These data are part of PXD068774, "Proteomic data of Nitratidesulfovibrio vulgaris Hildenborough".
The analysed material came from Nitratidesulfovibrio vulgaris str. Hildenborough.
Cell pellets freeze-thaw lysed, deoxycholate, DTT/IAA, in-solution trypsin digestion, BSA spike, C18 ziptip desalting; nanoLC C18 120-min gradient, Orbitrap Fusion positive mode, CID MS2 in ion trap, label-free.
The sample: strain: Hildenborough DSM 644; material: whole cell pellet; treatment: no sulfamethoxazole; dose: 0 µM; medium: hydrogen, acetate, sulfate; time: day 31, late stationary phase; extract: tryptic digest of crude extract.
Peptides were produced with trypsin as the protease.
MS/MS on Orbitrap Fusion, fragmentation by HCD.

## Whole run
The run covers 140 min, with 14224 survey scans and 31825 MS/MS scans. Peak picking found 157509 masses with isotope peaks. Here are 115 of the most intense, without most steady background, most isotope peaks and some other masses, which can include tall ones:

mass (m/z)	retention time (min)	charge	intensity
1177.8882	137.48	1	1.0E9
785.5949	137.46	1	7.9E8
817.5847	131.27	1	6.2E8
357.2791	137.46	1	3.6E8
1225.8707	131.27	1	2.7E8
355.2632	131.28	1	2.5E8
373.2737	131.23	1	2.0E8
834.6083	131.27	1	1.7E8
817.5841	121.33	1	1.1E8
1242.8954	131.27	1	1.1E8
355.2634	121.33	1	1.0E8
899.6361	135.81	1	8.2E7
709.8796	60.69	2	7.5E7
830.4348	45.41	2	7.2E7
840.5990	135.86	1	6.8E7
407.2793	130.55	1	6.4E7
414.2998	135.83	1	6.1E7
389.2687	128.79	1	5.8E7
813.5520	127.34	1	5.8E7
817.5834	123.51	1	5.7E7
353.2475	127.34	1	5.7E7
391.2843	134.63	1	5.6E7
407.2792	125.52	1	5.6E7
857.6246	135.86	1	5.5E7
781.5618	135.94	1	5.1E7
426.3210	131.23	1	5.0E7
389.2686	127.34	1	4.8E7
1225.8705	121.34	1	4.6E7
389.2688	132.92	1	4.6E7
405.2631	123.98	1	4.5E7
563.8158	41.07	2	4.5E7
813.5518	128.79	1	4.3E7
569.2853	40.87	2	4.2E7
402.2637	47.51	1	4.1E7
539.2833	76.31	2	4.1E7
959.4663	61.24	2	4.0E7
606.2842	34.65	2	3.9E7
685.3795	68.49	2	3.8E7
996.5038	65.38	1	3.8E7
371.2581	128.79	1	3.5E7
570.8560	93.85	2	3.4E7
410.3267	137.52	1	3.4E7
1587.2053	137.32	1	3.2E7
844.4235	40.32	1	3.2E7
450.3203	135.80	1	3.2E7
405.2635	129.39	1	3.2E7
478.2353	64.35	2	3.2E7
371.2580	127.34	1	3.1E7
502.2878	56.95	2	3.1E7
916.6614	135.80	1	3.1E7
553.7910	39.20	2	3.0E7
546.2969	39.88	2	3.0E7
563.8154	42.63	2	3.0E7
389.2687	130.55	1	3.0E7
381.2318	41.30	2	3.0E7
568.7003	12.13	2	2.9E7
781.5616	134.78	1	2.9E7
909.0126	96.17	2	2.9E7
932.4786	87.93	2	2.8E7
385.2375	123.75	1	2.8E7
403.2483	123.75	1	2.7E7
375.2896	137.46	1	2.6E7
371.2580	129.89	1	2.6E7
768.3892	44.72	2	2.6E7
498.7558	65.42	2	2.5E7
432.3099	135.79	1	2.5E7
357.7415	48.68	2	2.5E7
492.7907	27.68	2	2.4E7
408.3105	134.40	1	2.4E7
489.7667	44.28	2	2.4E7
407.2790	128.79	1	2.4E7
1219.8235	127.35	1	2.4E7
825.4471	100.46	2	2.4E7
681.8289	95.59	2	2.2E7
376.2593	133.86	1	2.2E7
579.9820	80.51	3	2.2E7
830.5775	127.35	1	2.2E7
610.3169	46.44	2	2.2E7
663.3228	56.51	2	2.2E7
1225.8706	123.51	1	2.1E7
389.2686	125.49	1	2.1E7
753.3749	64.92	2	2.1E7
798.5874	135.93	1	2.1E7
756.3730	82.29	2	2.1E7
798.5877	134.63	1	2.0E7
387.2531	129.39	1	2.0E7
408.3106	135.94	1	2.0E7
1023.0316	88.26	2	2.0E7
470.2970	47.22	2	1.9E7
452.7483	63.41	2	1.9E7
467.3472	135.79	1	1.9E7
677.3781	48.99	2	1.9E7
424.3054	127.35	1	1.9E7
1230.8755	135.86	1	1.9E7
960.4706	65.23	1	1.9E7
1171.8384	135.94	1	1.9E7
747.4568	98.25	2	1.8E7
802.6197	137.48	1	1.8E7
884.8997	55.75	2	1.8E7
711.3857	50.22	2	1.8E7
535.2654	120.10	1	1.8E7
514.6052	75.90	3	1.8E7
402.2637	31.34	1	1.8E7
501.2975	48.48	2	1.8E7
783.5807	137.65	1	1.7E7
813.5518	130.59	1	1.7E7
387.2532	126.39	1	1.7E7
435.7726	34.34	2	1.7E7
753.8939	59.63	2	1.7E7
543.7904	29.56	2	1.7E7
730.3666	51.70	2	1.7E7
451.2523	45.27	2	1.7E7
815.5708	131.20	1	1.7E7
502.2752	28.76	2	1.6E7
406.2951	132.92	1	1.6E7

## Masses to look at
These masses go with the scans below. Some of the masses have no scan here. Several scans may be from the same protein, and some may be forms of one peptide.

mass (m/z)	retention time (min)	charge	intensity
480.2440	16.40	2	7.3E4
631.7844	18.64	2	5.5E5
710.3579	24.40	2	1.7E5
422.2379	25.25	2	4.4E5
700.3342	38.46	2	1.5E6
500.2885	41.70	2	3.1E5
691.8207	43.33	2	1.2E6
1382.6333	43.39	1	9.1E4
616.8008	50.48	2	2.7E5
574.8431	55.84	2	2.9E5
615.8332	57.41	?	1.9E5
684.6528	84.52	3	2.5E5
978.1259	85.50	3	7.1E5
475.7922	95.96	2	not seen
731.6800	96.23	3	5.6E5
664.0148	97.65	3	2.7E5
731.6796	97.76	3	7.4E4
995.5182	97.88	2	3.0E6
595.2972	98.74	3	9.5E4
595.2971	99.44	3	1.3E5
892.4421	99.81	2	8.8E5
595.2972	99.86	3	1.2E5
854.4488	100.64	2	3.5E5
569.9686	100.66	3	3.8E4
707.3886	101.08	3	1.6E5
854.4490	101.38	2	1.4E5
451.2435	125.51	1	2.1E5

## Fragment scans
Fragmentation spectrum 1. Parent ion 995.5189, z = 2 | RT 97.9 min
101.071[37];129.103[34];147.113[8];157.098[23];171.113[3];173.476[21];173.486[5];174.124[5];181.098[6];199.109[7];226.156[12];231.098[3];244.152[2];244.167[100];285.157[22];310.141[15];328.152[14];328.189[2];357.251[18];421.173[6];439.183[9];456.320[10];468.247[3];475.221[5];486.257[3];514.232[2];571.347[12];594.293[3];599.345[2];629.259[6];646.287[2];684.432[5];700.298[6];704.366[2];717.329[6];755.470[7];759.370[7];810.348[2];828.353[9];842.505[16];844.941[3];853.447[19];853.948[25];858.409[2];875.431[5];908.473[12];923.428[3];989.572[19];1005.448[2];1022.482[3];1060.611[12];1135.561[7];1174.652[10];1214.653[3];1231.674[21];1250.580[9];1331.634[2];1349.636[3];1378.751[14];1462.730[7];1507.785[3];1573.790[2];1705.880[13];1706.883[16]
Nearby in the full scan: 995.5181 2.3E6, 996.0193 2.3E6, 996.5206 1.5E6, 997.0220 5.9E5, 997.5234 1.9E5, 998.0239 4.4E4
Sequence: GVQPTEFGNAFSAIDVIPK (almost certain)
Fragment assignments:
147.113	y1+
244.167	y2+
357.251	y3+
456.320	y4+
571.347	y5+
684.432	y6+
755.470	y7+
842.505	y8+
989.572	y9+
1060.611	y10+
1174.652	y11+
1231.674	y12+
1378.751	y13+
1507.785	y14+
1705.880	y16+
853.447	y16++
157.098	b2+
285.157	b3+
759.370	b7+
226.156	y2-H2O+
1214.653	y12-NH3+
844.941	y16-NH3++
908.473	y17-H2O++
594.293	b6-H2O+
129.103	a2+
171.113	PT-CO internal
181.098	PT-H2O internal
199.109	PT internal
231.098	TE internal
310.141	PTE-H2O internal
328.152	PTE internal
328.189	IDV internal
475.221	PTEF internal
646.287	PTEFGN internal
101.071	imm. Q
853.948	y16++ M+1
1706.883	y16+ M+1

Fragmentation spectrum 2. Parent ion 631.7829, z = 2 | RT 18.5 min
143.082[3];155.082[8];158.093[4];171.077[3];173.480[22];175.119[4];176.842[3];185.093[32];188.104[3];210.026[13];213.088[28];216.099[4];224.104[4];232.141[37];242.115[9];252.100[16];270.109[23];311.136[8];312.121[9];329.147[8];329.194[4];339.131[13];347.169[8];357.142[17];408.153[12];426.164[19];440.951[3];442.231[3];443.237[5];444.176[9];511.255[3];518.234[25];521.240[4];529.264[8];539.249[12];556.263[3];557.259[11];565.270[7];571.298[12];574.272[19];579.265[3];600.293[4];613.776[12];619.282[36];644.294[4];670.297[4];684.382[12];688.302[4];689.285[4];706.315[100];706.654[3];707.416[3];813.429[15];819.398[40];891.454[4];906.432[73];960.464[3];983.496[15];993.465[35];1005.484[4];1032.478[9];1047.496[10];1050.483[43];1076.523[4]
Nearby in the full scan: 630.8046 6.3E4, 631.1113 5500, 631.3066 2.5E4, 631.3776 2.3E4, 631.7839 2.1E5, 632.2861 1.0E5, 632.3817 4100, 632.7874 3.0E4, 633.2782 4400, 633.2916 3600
Sequence: DPGSSLSTGNDGR (almost certain)
Fragment assignments:
175.119	y1+
232.141	y2+
347.169	y3+
518.234	y5+
619.282	y6+
706.315	y7+
819.398	y8+
906.432	y9+
993.465	y10+
1050.483	y11+
574.272	y12++
213.088	b2+
270.109	b3+
357.142	b4+
444.176	b5+
557.259	b6+
644.294	b7+
158.093	y1-NH3+
688.302	y7-H2O+
689.285	y7-NH3+
1032.478	y11-H2O+
565.270	y12-H2O++
252.100	b3-H2O+
339.131	b4-H2O+
426.164	b5-H2O+
539.249	b6-H2O+
185.093	a2+
242.115	a3+
329.147	a4+
529.264	a6+
155.082	PG internal
442.231	PGSSL internal

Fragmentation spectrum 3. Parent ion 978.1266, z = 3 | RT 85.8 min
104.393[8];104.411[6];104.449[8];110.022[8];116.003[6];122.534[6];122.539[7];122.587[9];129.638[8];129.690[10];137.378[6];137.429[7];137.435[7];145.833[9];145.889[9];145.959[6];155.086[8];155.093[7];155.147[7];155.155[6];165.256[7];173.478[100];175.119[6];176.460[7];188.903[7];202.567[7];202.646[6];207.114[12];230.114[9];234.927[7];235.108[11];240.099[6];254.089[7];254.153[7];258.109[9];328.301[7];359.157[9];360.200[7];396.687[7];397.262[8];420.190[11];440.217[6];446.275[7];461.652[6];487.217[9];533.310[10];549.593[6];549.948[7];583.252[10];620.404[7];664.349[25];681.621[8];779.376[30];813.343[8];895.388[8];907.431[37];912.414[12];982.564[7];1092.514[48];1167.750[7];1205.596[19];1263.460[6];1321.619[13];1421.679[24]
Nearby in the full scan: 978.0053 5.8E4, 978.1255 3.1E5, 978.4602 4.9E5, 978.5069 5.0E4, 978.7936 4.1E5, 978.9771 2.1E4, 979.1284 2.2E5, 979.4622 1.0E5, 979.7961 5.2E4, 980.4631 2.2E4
Sequence: YAGQYTEVTQEQITDLNAQDMSSALR (almost certain)
Fragment assignments:
175.119	y1+
446.275	y4+
533.310	y5+
664.349	y6+
779.376	y7+
907.431	y8+
1092.514	y10+
1205.596	y11+
1421.679	y13+
235.108	b2+
420.190	b4+
583.252	b5+
813.343	b7+
912.414	b8+
895.388	b8-NH3+
207.114	a2+
359.157	TQE internal
487.217	TQEQ internal

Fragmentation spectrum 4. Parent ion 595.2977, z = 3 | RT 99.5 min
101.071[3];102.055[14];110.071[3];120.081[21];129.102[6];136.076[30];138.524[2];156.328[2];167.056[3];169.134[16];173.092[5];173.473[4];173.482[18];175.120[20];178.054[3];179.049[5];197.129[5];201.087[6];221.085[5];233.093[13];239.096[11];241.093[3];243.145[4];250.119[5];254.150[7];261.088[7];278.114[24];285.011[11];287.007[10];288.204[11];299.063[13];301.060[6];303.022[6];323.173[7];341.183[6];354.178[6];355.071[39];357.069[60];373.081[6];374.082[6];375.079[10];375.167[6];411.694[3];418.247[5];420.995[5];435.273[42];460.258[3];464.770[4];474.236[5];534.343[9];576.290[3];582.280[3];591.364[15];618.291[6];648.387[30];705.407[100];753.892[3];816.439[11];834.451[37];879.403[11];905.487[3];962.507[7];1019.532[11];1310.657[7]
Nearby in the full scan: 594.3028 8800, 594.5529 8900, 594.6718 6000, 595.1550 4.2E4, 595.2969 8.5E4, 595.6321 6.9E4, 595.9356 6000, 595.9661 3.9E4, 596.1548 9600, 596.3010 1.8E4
Sequence: YNPVGSFGGAEGGGVFIR (almost certain)
Fragment assignments:
175.120	y1+
288.204	y2+
435.273	y3+
534.343	y4+
591.364	y5+
648.387	y6+
705.407	y7+
834.451	y8+
905.487	y9+
962.507	y10+
1019.532	y11+
1310.657	y14+
753.892	y16++
278.114	b2+
375.167	b3+
474.236	b4+
618.291	b6+
879.403	b9+
418.247	y3-NH3+
816.439	y8-H2O+
261.088	b2-NH3+
250.119	a2+
169.134	PV-CO internal
173.092	AE-CO internal
197.129	PV internal
201.087	AE internal
254.150	PVG internal
341.183	PVGS internal
102.055	imm. E
120.081	imm. F
136.076	imm. Y

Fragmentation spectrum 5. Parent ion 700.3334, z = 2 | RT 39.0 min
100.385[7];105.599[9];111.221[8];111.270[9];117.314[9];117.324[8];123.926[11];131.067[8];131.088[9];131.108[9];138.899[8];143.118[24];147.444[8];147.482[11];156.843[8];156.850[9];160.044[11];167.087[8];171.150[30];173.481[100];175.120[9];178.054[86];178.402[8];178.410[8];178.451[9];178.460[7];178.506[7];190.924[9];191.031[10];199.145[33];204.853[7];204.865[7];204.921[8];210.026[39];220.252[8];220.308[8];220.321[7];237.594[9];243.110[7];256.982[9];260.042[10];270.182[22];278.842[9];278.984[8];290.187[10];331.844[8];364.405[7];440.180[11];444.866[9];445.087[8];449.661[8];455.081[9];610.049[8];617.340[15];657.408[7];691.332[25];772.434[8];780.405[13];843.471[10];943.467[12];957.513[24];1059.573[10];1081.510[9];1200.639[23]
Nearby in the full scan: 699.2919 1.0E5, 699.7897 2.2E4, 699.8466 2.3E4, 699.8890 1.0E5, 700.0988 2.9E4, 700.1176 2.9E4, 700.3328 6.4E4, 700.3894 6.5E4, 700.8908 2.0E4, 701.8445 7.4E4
Sequence: QGGVDYYAGQSVR (highly likely)
Fragment assignments:
175.120	y1+
617.340	y6+
780.405	y7+
943.467	y8+
243.110	b3+
440.180	b5-NH3+
691.332	prec-H2O++
Another precursor seems to contribute: VVAATNADLAQAVR/2 at m/z 699.89, with b2+ 199.145, b3+ 270.182, y6+ 657.408, y7+ 772.434, y8+ 843.471, y9+ 957.513, y12+ 1200.639

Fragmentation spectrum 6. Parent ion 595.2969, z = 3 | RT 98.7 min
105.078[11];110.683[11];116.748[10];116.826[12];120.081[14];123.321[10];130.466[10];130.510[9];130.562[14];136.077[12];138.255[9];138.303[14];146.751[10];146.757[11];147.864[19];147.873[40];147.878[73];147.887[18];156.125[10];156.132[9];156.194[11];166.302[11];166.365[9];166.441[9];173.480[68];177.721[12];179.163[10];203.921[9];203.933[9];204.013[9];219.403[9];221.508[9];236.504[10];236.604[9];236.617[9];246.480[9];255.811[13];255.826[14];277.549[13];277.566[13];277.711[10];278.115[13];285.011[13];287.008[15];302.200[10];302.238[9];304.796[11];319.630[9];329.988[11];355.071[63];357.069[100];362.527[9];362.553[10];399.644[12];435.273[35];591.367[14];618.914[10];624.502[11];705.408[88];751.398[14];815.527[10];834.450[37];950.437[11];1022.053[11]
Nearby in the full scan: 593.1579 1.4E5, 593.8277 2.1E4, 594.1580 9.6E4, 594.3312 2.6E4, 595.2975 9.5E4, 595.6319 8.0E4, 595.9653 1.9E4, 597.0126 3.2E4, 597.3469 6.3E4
Same precursor as scan 4. Shared peaks include scan 4's b2+, y3+, y5+, y7+ and y8+.
Sequence: YNPVGSFGGAEGGGVFIR (highly likely)
Fragment assignments:
435.273	y3+
591.367	y5+
705.408	y7+
834.450	y8+
278.115	b2+
950.437	b10+
120.081	imm. F
136.077	imm. Y

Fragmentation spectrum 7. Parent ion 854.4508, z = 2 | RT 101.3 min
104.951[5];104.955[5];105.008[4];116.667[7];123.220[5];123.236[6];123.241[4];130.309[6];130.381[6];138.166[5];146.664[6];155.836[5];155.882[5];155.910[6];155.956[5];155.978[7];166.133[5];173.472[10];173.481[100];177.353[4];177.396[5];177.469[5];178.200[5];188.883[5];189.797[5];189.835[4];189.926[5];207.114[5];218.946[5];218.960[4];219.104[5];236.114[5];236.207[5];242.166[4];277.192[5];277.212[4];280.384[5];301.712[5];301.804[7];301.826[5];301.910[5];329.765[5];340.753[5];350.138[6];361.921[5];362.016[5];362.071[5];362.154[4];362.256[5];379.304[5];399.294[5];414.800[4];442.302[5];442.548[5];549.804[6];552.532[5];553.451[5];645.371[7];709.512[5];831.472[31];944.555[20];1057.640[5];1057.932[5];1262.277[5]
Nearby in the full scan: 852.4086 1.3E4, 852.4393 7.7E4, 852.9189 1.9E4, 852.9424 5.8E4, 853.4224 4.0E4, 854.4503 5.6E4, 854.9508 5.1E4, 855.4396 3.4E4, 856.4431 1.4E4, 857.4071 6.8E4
Sequence: SFDEATLLSVGNVLSR (highly likely)
Fragment assignments:
645.371	y6+
831.472	y8+
944.555	y9+
1057.640	y10+
350.138	b3+
207.114	a2+

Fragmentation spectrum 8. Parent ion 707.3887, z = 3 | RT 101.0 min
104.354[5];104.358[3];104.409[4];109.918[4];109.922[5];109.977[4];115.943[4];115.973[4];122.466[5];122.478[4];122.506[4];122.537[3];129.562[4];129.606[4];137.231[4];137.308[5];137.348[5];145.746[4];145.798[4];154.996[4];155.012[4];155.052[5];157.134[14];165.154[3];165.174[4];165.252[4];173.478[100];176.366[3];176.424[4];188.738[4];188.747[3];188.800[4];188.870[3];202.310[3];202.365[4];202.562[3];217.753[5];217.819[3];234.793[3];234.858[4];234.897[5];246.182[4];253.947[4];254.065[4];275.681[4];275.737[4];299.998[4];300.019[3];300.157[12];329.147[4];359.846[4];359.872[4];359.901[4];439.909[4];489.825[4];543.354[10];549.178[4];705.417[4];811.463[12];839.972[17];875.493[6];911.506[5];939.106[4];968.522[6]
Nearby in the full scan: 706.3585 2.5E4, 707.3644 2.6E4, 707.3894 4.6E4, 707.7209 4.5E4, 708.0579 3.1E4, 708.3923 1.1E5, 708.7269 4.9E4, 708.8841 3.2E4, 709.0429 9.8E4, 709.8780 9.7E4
Sequence: ALDAAGPDASRPLWGVPVTVK (highly likely)
Fragment assignments:
246.182	y2+
543.354	y5+
705.417	y13++
811.463	y15++
839.972	y16++
875.493	y17++
968.522	y19++
300.157	b3+
157.134	a2+

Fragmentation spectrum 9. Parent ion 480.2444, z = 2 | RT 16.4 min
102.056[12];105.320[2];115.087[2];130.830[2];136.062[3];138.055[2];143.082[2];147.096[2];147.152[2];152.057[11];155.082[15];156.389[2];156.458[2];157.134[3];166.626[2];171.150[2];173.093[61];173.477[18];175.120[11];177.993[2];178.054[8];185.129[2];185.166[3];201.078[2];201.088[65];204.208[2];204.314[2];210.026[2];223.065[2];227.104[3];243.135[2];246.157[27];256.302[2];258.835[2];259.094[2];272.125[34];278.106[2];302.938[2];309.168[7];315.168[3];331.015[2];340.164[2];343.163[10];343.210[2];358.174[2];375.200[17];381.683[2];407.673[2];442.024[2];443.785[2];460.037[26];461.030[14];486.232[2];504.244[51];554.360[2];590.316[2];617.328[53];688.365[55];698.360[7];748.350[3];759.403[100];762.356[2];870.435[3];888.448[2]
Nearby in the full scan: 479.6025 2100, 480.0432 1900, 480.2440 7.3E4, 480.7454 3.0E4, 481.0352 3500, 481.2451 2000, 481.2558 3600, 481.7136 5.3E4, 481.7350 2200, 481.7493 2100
Sequence: AEAAIEEAR (almost certain)
Fragment assignments:
175.120	y1+
246.157	y2+
375.200	y3+
504.244	y4+
617.328	y5+
309.168	y5++
688.365	y6+
759.403	y7+
888.448	y8+
201.088	b2+
272.125	b3+
343.163	b4+
358.174	y3-NH3+
486.232	y4-H2O+
870.435	y8-H2O+
173.093	a2+
315.168	a4+
115.087	AA-CO internal
143.082	AA internal
157.134	AI-CO internal
185.129	AI internal
243.135	IE internal
259.094	EE internal
102.056	imm. E

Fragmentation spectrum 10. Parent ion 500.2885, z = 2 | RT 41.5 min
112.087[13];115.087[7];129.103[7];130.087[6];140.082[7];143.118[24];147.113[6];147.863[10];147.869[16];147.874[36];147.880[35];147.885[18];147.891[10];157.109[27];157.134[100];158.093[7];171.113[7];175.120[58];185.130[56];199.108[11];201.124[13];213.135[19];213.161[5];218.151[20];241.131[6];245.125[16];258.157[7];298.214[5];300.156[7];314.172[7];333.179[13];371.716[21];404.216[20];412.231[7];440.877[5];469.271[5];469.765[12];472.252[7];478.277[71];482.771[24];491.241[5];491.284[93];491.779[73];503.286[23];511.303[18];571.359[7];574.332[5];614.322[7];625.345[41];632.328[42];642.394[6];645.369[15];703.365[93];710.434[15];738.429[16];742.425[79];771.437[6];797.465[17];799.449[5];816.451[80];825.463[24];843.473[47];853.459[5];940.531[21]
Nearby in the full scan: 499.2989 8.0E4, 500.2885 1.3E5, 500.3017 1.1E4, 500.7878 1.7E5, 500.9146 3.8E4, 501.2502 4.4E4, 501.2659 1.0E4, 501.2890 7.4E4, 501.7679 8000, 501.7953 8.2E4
Sequence: RTPGVNISR (almost certain)
Fragment assignments:
175.120	y1+
645.369	y6+
742.425	y7+
371.716	y7++
843.473	y8+
258.157	b2+
412.231	b4+
511.303	b5+
625.345	b6+
738.429	b7+
825.463	b8+
157.109	y1-H2O+
158.093	y1-NH3+
245.125	y2-NH3+
472.252	y4-NH3+
241.131	b2-NH3+
710.434	a7+
797.465	a8+
491.284	prec-H2O++
491.779	prec-NH3++
112.087	imm. R-NH3
Another precursor seems to contribute: AIIAEVADAK/2 at m/z 500.79, with y1+ 147.113, b2+ 185.130, y2+ 218.151, b3+ 298.214, y3+ 333.179, y4+ 404.216, y5+ 503.286, y6+ 632.328, y7+ 703.365, y8+ 816.451

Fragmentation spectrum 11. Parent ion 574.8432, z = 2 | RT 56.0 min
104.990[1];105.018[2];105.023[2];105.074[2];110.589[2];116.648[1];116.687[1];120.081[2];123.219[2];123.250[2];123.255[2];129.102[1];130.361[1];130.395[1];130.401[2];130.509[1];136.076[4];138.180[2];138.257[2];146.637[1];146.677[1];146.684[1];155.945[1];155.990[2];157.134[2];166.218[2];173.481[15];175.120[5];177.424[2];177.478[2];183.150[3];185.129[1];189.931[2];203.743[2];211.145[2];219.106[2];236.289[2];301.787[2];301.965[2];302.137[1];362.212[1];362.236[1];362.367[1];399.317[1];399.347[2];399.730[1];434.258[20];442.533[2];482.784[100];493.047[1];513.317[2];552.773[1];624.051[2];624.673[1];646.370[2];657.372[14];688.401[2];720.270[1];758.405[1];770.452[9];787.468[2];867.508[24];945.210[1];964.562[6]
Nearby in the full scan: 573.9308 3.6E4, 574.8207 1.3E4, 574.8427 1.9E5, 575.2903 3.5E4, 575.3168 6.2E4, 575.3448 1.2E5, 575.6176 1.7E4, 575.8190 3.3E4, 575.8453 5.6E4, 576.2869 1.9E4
Sequence: ALPPLGSPAGLR (almost certain)
Fragment assignments:
175.120	y1+
513.317	y5+
657.372	y7+
770.452	y8+
867.508	y9+
434.258	y9++
964.562	y10+
482.784	y10++
185.129	b2+
157.134	a2+
183.150	LP-CO internal
211.145	LP internal

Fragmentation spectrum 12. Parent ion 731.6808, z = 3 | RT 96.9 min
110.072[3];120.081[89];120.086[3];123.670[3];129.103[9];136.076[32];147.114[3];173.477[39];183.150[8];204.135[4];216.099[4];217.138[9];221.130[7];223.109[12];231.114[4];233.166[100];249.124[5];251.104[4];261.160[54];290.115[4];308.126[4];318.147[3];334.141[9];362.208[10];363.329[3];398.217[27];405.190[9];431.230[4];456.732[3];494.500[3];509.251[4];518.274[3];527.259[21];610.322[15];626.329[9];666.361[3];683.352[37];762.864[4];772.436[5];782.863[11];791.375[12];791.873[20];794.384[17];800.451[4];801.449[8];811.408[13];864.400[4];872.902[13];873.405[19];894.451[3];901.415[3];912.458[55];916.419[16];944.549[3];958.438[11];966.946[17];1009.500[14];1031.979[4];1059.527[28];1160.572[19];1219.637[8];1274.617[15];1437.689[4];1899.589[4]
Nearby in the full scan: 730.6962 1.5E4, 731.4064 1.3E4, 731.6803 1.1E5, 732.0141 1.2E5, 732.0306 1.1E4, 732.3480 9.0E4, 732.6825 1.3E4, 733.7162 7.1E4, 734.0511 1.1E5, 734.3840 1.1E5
Sequence: LFTSYGSYNTFTQGVEHGGK (almost certain)
Fragment assignments:
147.114	y1+
204.135	y2+
398.217	y4+
527.259	y5+
626.329	y6+
683.352	y7+
811.408	y8+
912.458	y9+
456.732	y9++
1059.527	y10+
1160.572	y11+
1274.617	y12+
1437.689	y13+
762.864	y14++
791.375	y15++
872.902	y16++
916.419	y17++
261.160	b2+
362.208	b3+
966.946	b17++
129.103	y1-H2O+
509.251	y5-H2O+
794.384	y8-NH3+
894.451	y9-H2O+
782.863	y15-NH3++
431.230	b4-H2O+
901.415	b8-H2O+
958.438	b17-NH3++
233.166	a2+
216.099	NT internal
221.130	FT-CO internal
223.109	SY-CO internal
231.114	FT-H2O internal
249.124	FT internal
251.104	SY internal
290.115	SYG-H2O internal
308.126	SYG internal
110.072	imm. H
120.081	imm. F
136.076	imm. Y
791.873	y15++ M+1
873.405	y16++ M+1

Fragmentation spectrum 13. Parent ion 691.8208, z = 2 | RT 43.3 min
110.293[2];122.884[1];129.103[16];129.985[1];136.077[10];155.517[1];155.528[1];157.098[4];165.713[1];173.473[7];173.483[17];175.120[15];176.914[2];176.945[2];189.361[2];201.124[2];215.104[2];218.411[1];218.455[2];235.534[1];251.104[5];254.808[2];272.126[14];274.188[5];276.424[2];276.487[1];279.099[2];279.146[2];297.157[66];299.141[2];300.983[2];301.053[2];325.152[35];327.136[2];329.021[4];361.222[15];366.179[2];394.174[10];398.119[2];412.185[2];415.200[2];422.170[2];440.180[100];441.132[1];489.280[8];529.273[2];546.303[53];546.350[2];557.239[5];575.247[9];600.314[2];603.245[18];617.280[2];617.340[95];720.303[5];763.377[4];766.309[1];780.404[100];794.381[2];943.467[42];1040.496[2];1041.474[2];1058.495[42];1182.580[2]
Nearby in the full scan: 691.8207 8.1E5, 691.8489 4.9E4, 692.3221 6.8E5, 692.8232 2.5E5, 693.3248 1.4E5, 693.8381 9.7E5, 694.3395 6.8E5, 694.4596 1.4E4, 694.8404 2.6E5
Compared with scan 5, this peptide measures about 17.03 Da lighter. Shared peaks include that scan's y1+, y6+, y7+ and y8+.
Sequence: (pyro)-QGGVDYYAGQSVR (almost certain)
Fragment assignments:
175.120	y1+
274.188	y2+
361.222	y3+
489.280	y4+
546.303	y5+
617.340	y6+
780.404	y7+
943.467	y8+
1058.495	y9+
325.152	b4+
440.180	b5+
603.245	b6+
766.309	b7+
529.273	y5-NH3+
600.314	y6-NH3+
763.377	y7-NH3+
1041.474	y9-NH3+
422.170	b5-H2O+
297.157	a4+
412.185	a5+
575.247	a6+
129.103	GV-CO internal
157.098	GV internal
215.104	VD internal
251.104	DY-CO internal
272.126	GVD internal
279.099	DY internal
299.141	YY-CO internal
327.136	YY internal
136.077	imm. Y

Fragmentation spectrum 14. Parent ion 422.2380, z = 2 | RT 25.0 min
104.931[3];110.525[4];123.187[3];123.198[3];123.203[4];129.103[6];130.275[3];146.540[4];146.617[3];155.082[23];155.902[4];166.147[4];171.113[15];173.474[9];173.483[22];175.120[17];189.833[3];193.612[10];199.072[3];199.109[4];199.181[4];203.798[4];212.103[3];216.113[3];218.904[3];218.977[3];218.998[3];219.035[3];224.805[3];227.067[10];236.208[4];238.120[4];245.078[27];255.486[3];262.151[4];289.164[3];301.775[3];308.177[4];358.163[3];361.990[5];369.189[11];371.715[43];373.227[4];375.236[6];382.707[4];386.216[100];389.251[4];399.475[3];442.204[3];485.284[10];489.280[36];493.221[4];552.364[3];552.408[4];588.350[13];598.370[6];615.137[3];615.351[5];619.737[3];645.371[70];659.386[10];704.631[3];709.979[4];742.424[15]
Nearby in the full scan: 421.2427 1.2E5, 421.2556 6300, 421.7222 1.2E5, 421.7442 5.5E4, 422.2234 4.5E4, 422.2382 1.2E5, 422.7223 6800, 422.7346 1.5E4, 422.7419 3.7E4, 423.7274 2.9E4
Against scan 10, the neutral mass is about 156.10 Da lighter. Recurring here: scan 10's y1+, y6+, y7+ and y7++.
Sequence: TPGVNISR (almost certain)
Fragment assignments:
175.120	y1+
262.151	y2+
375.236	y3+
489.280	y4+
588.350	y5+
645.371	y6+
742.424	y7+
371.715	y7++
199.109	b2+
238.120	b3-H2O+
171.113	a2+

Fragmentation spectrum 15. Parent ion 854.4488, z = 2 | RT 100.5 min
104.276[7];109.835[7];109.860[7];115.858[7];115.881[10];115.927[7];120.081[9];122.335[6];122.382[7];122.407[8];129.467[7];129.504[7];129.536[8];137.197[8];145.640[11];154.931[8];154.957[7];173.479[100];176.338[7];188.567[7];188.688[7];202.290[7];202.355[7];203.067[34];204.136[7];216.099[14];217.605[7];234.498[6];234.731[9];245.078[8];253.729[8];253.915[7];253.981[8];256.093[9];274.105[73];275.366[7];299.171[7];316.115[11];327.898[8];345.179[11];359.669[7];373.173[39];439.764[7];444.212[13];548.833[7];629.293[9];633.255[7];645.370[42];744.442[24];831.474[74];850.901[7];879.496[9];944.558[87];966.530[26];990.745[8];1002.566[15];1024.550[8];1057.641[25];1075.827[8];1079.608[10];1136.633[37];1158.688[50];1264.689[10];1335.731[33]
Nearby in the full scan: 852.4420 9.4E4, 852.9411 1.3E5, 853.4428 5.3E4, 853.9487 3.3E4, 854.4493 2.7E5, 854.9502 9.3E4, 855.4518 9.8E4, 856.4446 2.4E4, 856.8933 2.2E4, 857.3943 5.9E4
The same precursor as scan 7. The peaks in common include that scan's y6+, y8+, y9+ and y10+.
Sequence: SFDEATLLSVGNVLSR (highly likely)
Fragment assignments:
645.370	y6+
744.442	y7+
831.474	y8+
944.558	y9+
1057.641	y10+
1158.688	y11+
633.255	b6-H2O+
316.115	DEA internal
120.081	imm. F

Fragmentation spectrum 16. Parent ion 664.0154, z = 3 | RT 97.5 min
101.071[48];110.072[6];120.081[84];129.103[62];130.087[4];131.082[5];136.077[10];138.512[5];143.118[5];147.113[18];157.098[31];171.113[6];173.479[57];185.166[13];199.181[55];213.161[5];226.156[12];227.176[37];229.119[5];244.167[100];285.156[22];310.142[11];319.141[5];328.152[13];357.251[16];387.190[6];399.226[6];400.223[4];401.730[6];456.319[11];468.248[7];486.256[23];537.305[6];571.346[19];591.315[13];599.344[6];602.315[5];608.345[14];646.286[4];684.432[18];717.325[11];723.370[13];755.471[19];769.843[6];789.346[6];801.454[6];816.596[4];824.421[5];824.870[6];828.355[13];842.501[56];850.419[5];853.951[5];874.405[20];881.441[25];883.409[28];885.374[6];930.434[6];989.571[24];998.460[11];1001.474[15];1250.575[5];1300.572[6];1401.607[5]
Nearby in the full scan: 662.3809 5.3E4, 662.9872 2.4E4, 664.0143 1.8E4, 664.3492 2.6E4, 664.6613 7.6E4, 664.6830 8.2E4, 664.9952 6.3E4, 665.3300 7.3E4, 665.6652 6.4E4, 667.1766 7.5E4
The same neutral mass as scan 1, at another charge and at about the same time. Recurring here: that scan's y2+, y3+, y4+, y5+, y6+, y7+, y8+ and y9+.
Sequence: GVQPTEFGNAFSAIDVIPK (almost certain)
Fragment assignments:
147.113	y1+
244.167	y2+
357.251	y3+
456.319	y4+
571.346	y5+
684.432	y6+
755.471	y7+
842.501	y8+
989.571	y9+
157.098	b2+
285.156	b3+
930.434	b9+
1001.474	b10+
130.087	y1-NH3+
226.156	y2-H2O+
129.103	a2+
185.166	VI-CO internal
213.161	VI internal
229.119	ID internal
310.142	PTE-H2O internal
319.141	FGN internal
328.152	PTE internal
387.190	SAID internal
399.226	AIDV internal
646.286	PTEFGN internal
101.071	imm. Q
120.081	imm. F

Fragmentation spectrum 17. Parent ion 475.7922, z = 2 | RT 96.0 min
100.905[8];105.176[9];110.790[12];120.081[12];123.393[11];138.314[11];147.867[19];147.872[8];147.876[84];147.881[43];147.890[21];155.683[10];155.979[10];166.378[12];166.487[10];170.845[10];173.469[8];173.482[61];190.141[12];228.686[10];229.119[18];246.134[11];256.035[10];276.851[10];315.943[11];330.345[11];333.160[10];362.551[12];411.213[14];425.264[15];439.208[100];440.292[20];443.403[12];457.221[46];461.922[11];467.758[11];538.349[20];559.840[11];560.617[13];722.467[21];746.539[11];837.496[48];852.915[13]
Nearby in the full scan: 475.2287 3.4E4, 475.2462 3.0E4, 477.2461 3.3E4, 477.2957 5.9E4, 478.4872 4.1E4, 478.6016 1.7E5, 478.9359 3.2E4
Sequence: IDALLHLR (highly likely)
Fragment assignments:
425.264	y3+
538.349	y4+
722.467	y6+
837.496	y7+
229.119	b2+

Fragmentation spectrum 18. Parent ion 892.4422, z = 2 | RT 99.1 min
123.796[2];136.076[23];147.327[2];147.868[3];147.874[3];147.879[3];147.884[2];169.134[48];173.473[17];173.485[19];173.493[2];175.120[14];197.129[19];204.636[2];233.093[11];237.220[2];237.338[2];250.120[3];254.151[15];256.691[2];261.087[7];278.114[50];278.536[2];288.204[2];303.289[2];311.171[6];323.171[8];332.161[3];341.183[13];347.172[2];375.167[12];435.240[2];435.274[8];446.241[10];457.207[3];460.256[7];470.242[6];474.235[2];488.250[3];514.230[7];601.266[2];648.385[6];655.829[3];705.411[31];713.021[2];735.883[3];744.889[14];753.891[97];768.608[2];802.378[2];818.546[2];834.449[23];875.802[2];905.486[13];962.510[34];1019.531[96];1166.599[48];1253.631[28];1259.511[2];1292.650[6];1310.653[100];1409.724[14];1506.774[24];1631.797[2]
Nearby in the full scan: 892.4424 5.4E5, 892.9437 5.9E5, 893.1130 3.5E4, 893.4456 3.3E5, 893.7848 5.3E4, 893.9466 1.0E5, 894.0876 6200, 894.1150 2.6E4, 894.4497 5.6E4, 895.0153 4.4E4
Same neutral mass as scan 6, in a different charge state and at about the same time. The peaks in common include scan 6's b2+, y3+, y7+ and y8+.
Sequence: YNPVGSFGGAEGGGVFIR (almost certain)
Fragment assignments:
175.120	y1+
288.204	y2+
435.274	y3+
648.385	y6+
705.411	y7+
834.449	y8+
905.486	y9+
962.510	y10+
1019.531	y11+
1166.599	y12+
1253.631	y13+
1310.653	y14+
655.829	y14++
1409.724	y15+
1506.774	y16+
753.891	y16++
278.114	b2+
375.167	b3+
474.235	b4+
1292.650	y14-H2O+
744.889	y16-H2O++
261.087	b2-NH3+
457.207	b4-NH3+
514.230	b5-NH3+
601.266	b6-NH3+
250.120	a2+
347.172	a3+
446.241	a4+
169.134	PV-CO internal
197.129	PV internal
254.151	PVG internal
311.171	NPV internal
341.183	PVGS internal
488.250	PVGSF internal
136.076	imm. Y

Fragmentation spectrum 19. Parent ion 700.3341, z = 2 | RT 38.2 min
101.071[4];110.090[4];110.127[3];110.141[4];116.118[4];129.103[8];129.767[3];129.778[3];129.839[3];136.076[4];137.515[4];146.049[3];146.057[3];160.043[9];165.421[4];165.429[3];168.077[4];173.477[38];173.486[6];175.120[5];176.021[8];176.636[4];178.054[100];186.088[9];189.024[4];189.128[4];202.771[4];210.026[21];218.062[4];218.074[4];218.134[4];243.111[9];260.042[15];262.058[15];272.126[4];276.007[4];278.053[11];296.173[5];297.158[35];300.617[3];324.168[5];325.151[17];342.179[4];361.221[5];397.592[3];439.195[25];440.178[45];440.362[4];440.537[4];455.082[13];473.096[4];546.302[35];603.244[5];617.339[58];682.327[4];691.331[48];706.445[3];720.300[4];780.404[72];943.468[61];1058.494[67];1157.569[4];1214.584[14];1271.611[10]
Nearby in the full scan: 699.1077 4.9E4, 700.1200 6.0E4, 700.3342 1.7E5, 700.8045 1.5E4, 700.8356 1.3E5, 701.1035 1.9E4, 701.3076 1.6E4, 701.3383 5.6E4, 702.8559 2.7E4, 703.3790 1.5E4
Same precursor as scan 5. The peaks in common include that scan's b3+, y1+, y6+, y7+ and y8+.
Sequence: QGGVDYYAGQSVR (almost certain)
Fragment assignments:
175.120	y1+
361.221	y3+
546.302	y5+
617.339	y6+
780.404	y7+
943.468	y8+
1058.494	y9+
1157.569	y10+
1214.584	y11+
1271.611	y12+
186.088	b2+
243.111	b3+
342.179	b4+
168.077	b2-H2O+
324.168	b4-H2O+
325.151	b4-NH3+
439.195	b5-H2O+
440.178	b5-NH3+
603.244	b6-NH3+
101.071	a1+
691.331	prec-H2O++
272.126	GVD internal
136.076	imm. Y

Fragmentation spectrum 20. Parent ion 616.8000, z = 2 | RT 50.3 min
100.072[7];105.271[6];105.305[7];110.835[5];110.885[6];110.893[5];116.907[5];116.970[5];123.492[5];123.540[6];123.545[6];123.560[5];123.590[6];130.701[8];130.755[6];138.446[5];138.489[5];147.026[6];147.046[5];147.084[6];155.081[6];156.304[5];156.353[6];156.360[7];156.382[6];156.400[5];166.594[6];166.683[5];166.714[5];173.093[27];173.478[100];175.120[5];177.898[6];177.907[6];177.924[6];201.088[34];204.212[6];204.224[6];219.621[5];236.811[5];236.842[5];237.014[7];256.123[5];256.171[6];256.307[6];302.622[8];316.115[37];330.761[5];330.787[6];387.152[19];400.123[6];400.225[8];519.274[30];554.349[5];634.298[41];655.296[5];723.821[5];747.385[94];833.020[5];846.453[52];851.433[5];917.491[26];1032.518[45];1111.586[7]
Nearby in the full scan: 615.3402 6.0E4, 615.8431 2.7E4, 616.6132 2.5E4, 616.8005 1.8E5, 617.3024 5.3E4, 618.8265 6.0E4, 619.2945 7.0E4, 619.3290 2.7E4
Sequence: AEDAVLDC(cam)LAR (almost certain)
Fragment assignments:
175.120	y1+
519.274	y4+
634.298	y5+
747.385	y6+
846.453	y7+
917.491	y8+
1032.518	y9+
201.088	b2+
316.115	b3+
387.152	b4+
173.093	a2+

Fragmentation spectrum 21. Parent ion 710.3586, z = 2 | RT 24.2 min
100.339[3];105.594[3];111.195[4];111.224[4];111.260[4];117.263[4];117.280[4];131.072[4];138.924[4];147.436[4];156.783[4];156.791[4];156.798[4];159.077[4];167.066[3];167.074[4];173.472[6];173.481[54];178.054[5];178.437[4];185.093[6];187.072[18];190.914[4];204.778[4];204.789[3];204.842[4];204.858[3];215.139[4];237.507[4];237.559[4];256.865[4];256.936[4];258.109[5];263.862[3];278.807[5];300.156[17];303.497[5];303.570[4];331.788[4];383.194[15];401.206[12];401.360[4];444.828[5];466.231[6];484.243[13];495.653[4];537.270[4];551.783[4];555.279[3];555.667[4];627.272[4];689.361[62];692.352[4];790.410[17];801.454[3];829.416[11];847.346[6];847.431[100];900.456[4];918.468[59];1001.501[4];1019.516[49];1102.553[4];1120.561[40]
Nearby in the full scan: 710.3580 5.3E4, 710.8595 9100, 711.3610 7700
Sequence: DALTTAGTPTTAGSR (almost certain)
Fragment assignments:
689.361	y7+
790.410	y8+
847.431	y9+
918.468	y10+
1019.516	y11+
1120.561	y12+
187.072	b2+
300.156	b3+
401.206	b4+
829.416	y9-H2O+
900.456	y10-H2O+
1001.501	y11-H2O+
1102.553	y12-H2O+
551.783	y12-H2O++
383.194	b4-H2O+
484.243	b5-H2O+
555.279	b6-H2O+
159.077	a2+
215.139	LT internal

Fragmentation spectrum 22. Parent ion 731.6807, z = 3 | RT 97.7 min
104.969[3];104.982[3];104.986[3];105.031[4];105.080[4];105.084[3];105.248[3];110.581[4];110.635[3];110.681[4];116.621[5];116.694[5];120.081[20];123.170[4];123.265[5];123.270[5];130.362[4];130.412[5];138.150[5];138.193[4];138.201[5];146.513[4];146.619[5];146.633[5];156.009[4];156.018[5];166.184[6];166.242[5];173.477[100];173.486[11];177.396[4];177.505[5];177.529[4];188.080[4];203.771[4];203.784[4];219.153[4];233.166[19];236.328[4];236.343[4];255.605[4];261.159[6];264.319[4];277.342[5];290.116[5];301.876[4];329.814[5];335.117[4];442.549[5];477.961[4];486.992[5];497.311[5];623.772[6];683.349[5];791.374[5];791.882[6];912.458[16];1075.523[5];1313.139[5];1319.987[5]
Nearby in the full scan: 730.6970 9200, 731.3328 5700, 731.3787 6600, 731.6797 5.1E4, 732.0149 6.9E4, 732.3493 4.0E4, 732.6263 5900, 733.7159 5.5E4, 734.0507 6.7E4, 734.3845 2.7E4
The same precursor as scan 12. Recurring here: that scan's b2+, y7+, y9+ and y15++.
Sequence: LFTSYGSYNTFTQGVEHGGK (about even)
Fragment assignments:
683.349	y7+
912.458	y9+
791.374	y15++
261.159	b2+
233.166	a2+
120.081	imm. F
791.882	y15++ M+1

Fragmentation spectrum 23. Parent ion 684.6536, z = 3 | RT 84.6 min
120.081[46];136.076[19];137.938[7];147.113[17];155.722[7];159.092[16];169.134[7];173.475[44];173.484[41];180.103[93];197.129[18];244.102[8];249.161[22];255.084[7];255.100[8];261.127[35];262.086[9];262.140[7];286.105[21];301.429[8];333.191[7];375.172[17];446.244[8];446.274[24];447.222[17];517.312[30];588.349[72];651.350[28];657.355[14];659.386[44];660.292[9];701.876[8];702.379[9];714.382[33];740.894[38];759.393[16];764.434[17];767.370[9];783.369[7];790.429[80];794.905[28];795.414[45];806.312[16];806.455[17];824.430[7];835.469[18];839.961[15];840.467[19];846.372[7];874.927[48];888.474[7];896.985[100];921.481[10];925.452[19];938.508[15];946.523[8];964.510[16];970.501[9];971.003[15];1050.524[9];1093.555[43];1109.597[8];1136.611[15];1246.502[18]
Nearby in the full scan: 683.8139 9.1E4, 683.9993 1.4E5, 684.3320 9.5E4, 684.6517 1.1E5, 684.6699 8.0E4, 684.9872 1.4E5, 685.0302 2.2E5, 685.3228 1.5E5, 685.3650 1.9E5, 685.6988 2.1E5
Sequence: DSTC(cam)ADRPVEDFAAALASR (almost certain)
Fragment assignments:
333.191	y3+
446.274	y4+
517.312	y5+
588.349	y6+
659.386	y7+
806.455	y8+
921.481	y9+
1050.524	y10+
701.876	y13++
759.393	y14++
794.905	y15++
874.927	y16++
925.452	y17++
806.312	b7+
1246.502	b11+
286.105	b3-H2O+
120.081	imm. F
702.379	y13++ M+1
795.414	y15++ M+1
Another precursor seems to contribute: IM(ox)NVVGRPVDELGPINADK/3 at m/z 685.03, with y1+ 147.113, b2+ 261.127, y2+ 262.140, b3+ 375.172, y4+ 447.222, y6+ 657.355, y7+ 714.382

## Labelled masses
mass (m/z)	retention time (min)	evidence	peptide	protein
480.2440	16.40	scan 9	AEAAIEEAR	gatA
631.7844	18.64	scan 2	DPGSSLSTGNDGR	TonB-dependent receptor (Q72FW3)
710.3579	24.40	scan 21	DALTTAGTPTTAGSR	gatA
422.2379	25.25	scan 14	TPGVNISR	TonB-dependent receptor (Q72FW3)
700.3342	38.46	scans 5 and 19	QGGVDYYAGQSVR	TonB-dependent receptor (Q72FW3)
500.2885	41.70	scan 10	RTPGVNISR	TonB-dependent receptor (Q72FW3)
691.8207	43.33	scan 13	(pyro)-QGGVDYYAGQSVR	TonB-dependent receptor (Q72FW3)
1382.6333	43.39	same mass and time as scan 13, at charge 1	(pyro)-QGGVDYYAGQSVR	TonB-dependent receptor (Q72FW3)
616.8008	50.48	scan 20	AEDAVLDC(cam)LAR	gatA
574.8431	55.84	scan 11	ALPPLGSPAGLR	gatA
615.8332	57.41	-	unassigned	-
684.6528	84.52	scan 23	DSTC(cam)ADRPVEDFAAALASR	gatA
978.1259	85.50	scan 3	YAGQYTEVTQEQITDLNAQDMSSALR	TonB-dependent receptor (Q72FW3)
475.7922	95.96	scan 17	IDALLHLR	gatA
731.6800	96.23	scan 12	LFTSYGSYNTFTQGVEHGGK	TonB-dependent receptor (Q72FW3)
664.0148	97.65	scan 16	GVQPTEFGNAFSAIDVIPK	TonB-dependent receptor (Q72FW3)
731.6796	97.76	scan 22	LFTSYGSYNTFTQGVEHGGK (uncertain)	TonB-dependent receptor (Q72FW3), if the peptide is right
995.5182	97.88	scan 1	GVQPTEFGNAFSAIDVIPK	TonB-dependent receptor (Q72FW3)
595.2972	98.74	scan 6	YNPVGSFGGAEGGGVFIR	TonB-dependent receptor (Q72FW3)
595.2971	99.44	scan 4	YNPVGSFGGAEGGGVFIR	TonB-dependent receptor (Q72FW3)
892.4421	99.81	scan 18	YNPVGSFGGAEGGGVFIR	TonB-dependent receptor (Q72FW3)
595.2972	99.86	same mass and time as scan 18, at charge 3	YNPVGSFGGAEGGGVFIR	TonB-dependent receptor (Q72FW3)
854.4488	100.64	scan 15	SFDEATLLSVGNVLSR	gatA
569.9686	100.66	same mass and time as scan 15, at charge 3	SFDEATLLSVGNVLSR	gatA
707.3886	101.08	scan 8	ALDAAGPDASRPLWGVPVTVK	gatA
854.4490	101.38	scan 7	SFDEATLLSVGNVLSR	gatA
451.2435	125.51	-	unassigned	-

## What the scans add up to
- Scans 1, 2, 3, 4, 5, 6, 10, 12, 13, 14, 16, 18 and 19: 8 peptides of TonB-dependent receptor (DVU_0100, Q72FW3). These scans cover residues 54-106, 152-170, 181-213 and 256-268 of its 649 residues. Scan 22 may belong here too.
- Scans 7, 8, 9, 11, 15, 17, 20, 21 and 23: 8 peptides of Glutamyl-tRNA(Gln) amidotransferase subunit A (gatA, Q72DX1). These scans cover residues 23-33, 41-93, 236-254 and 462-489 of its 489 residues.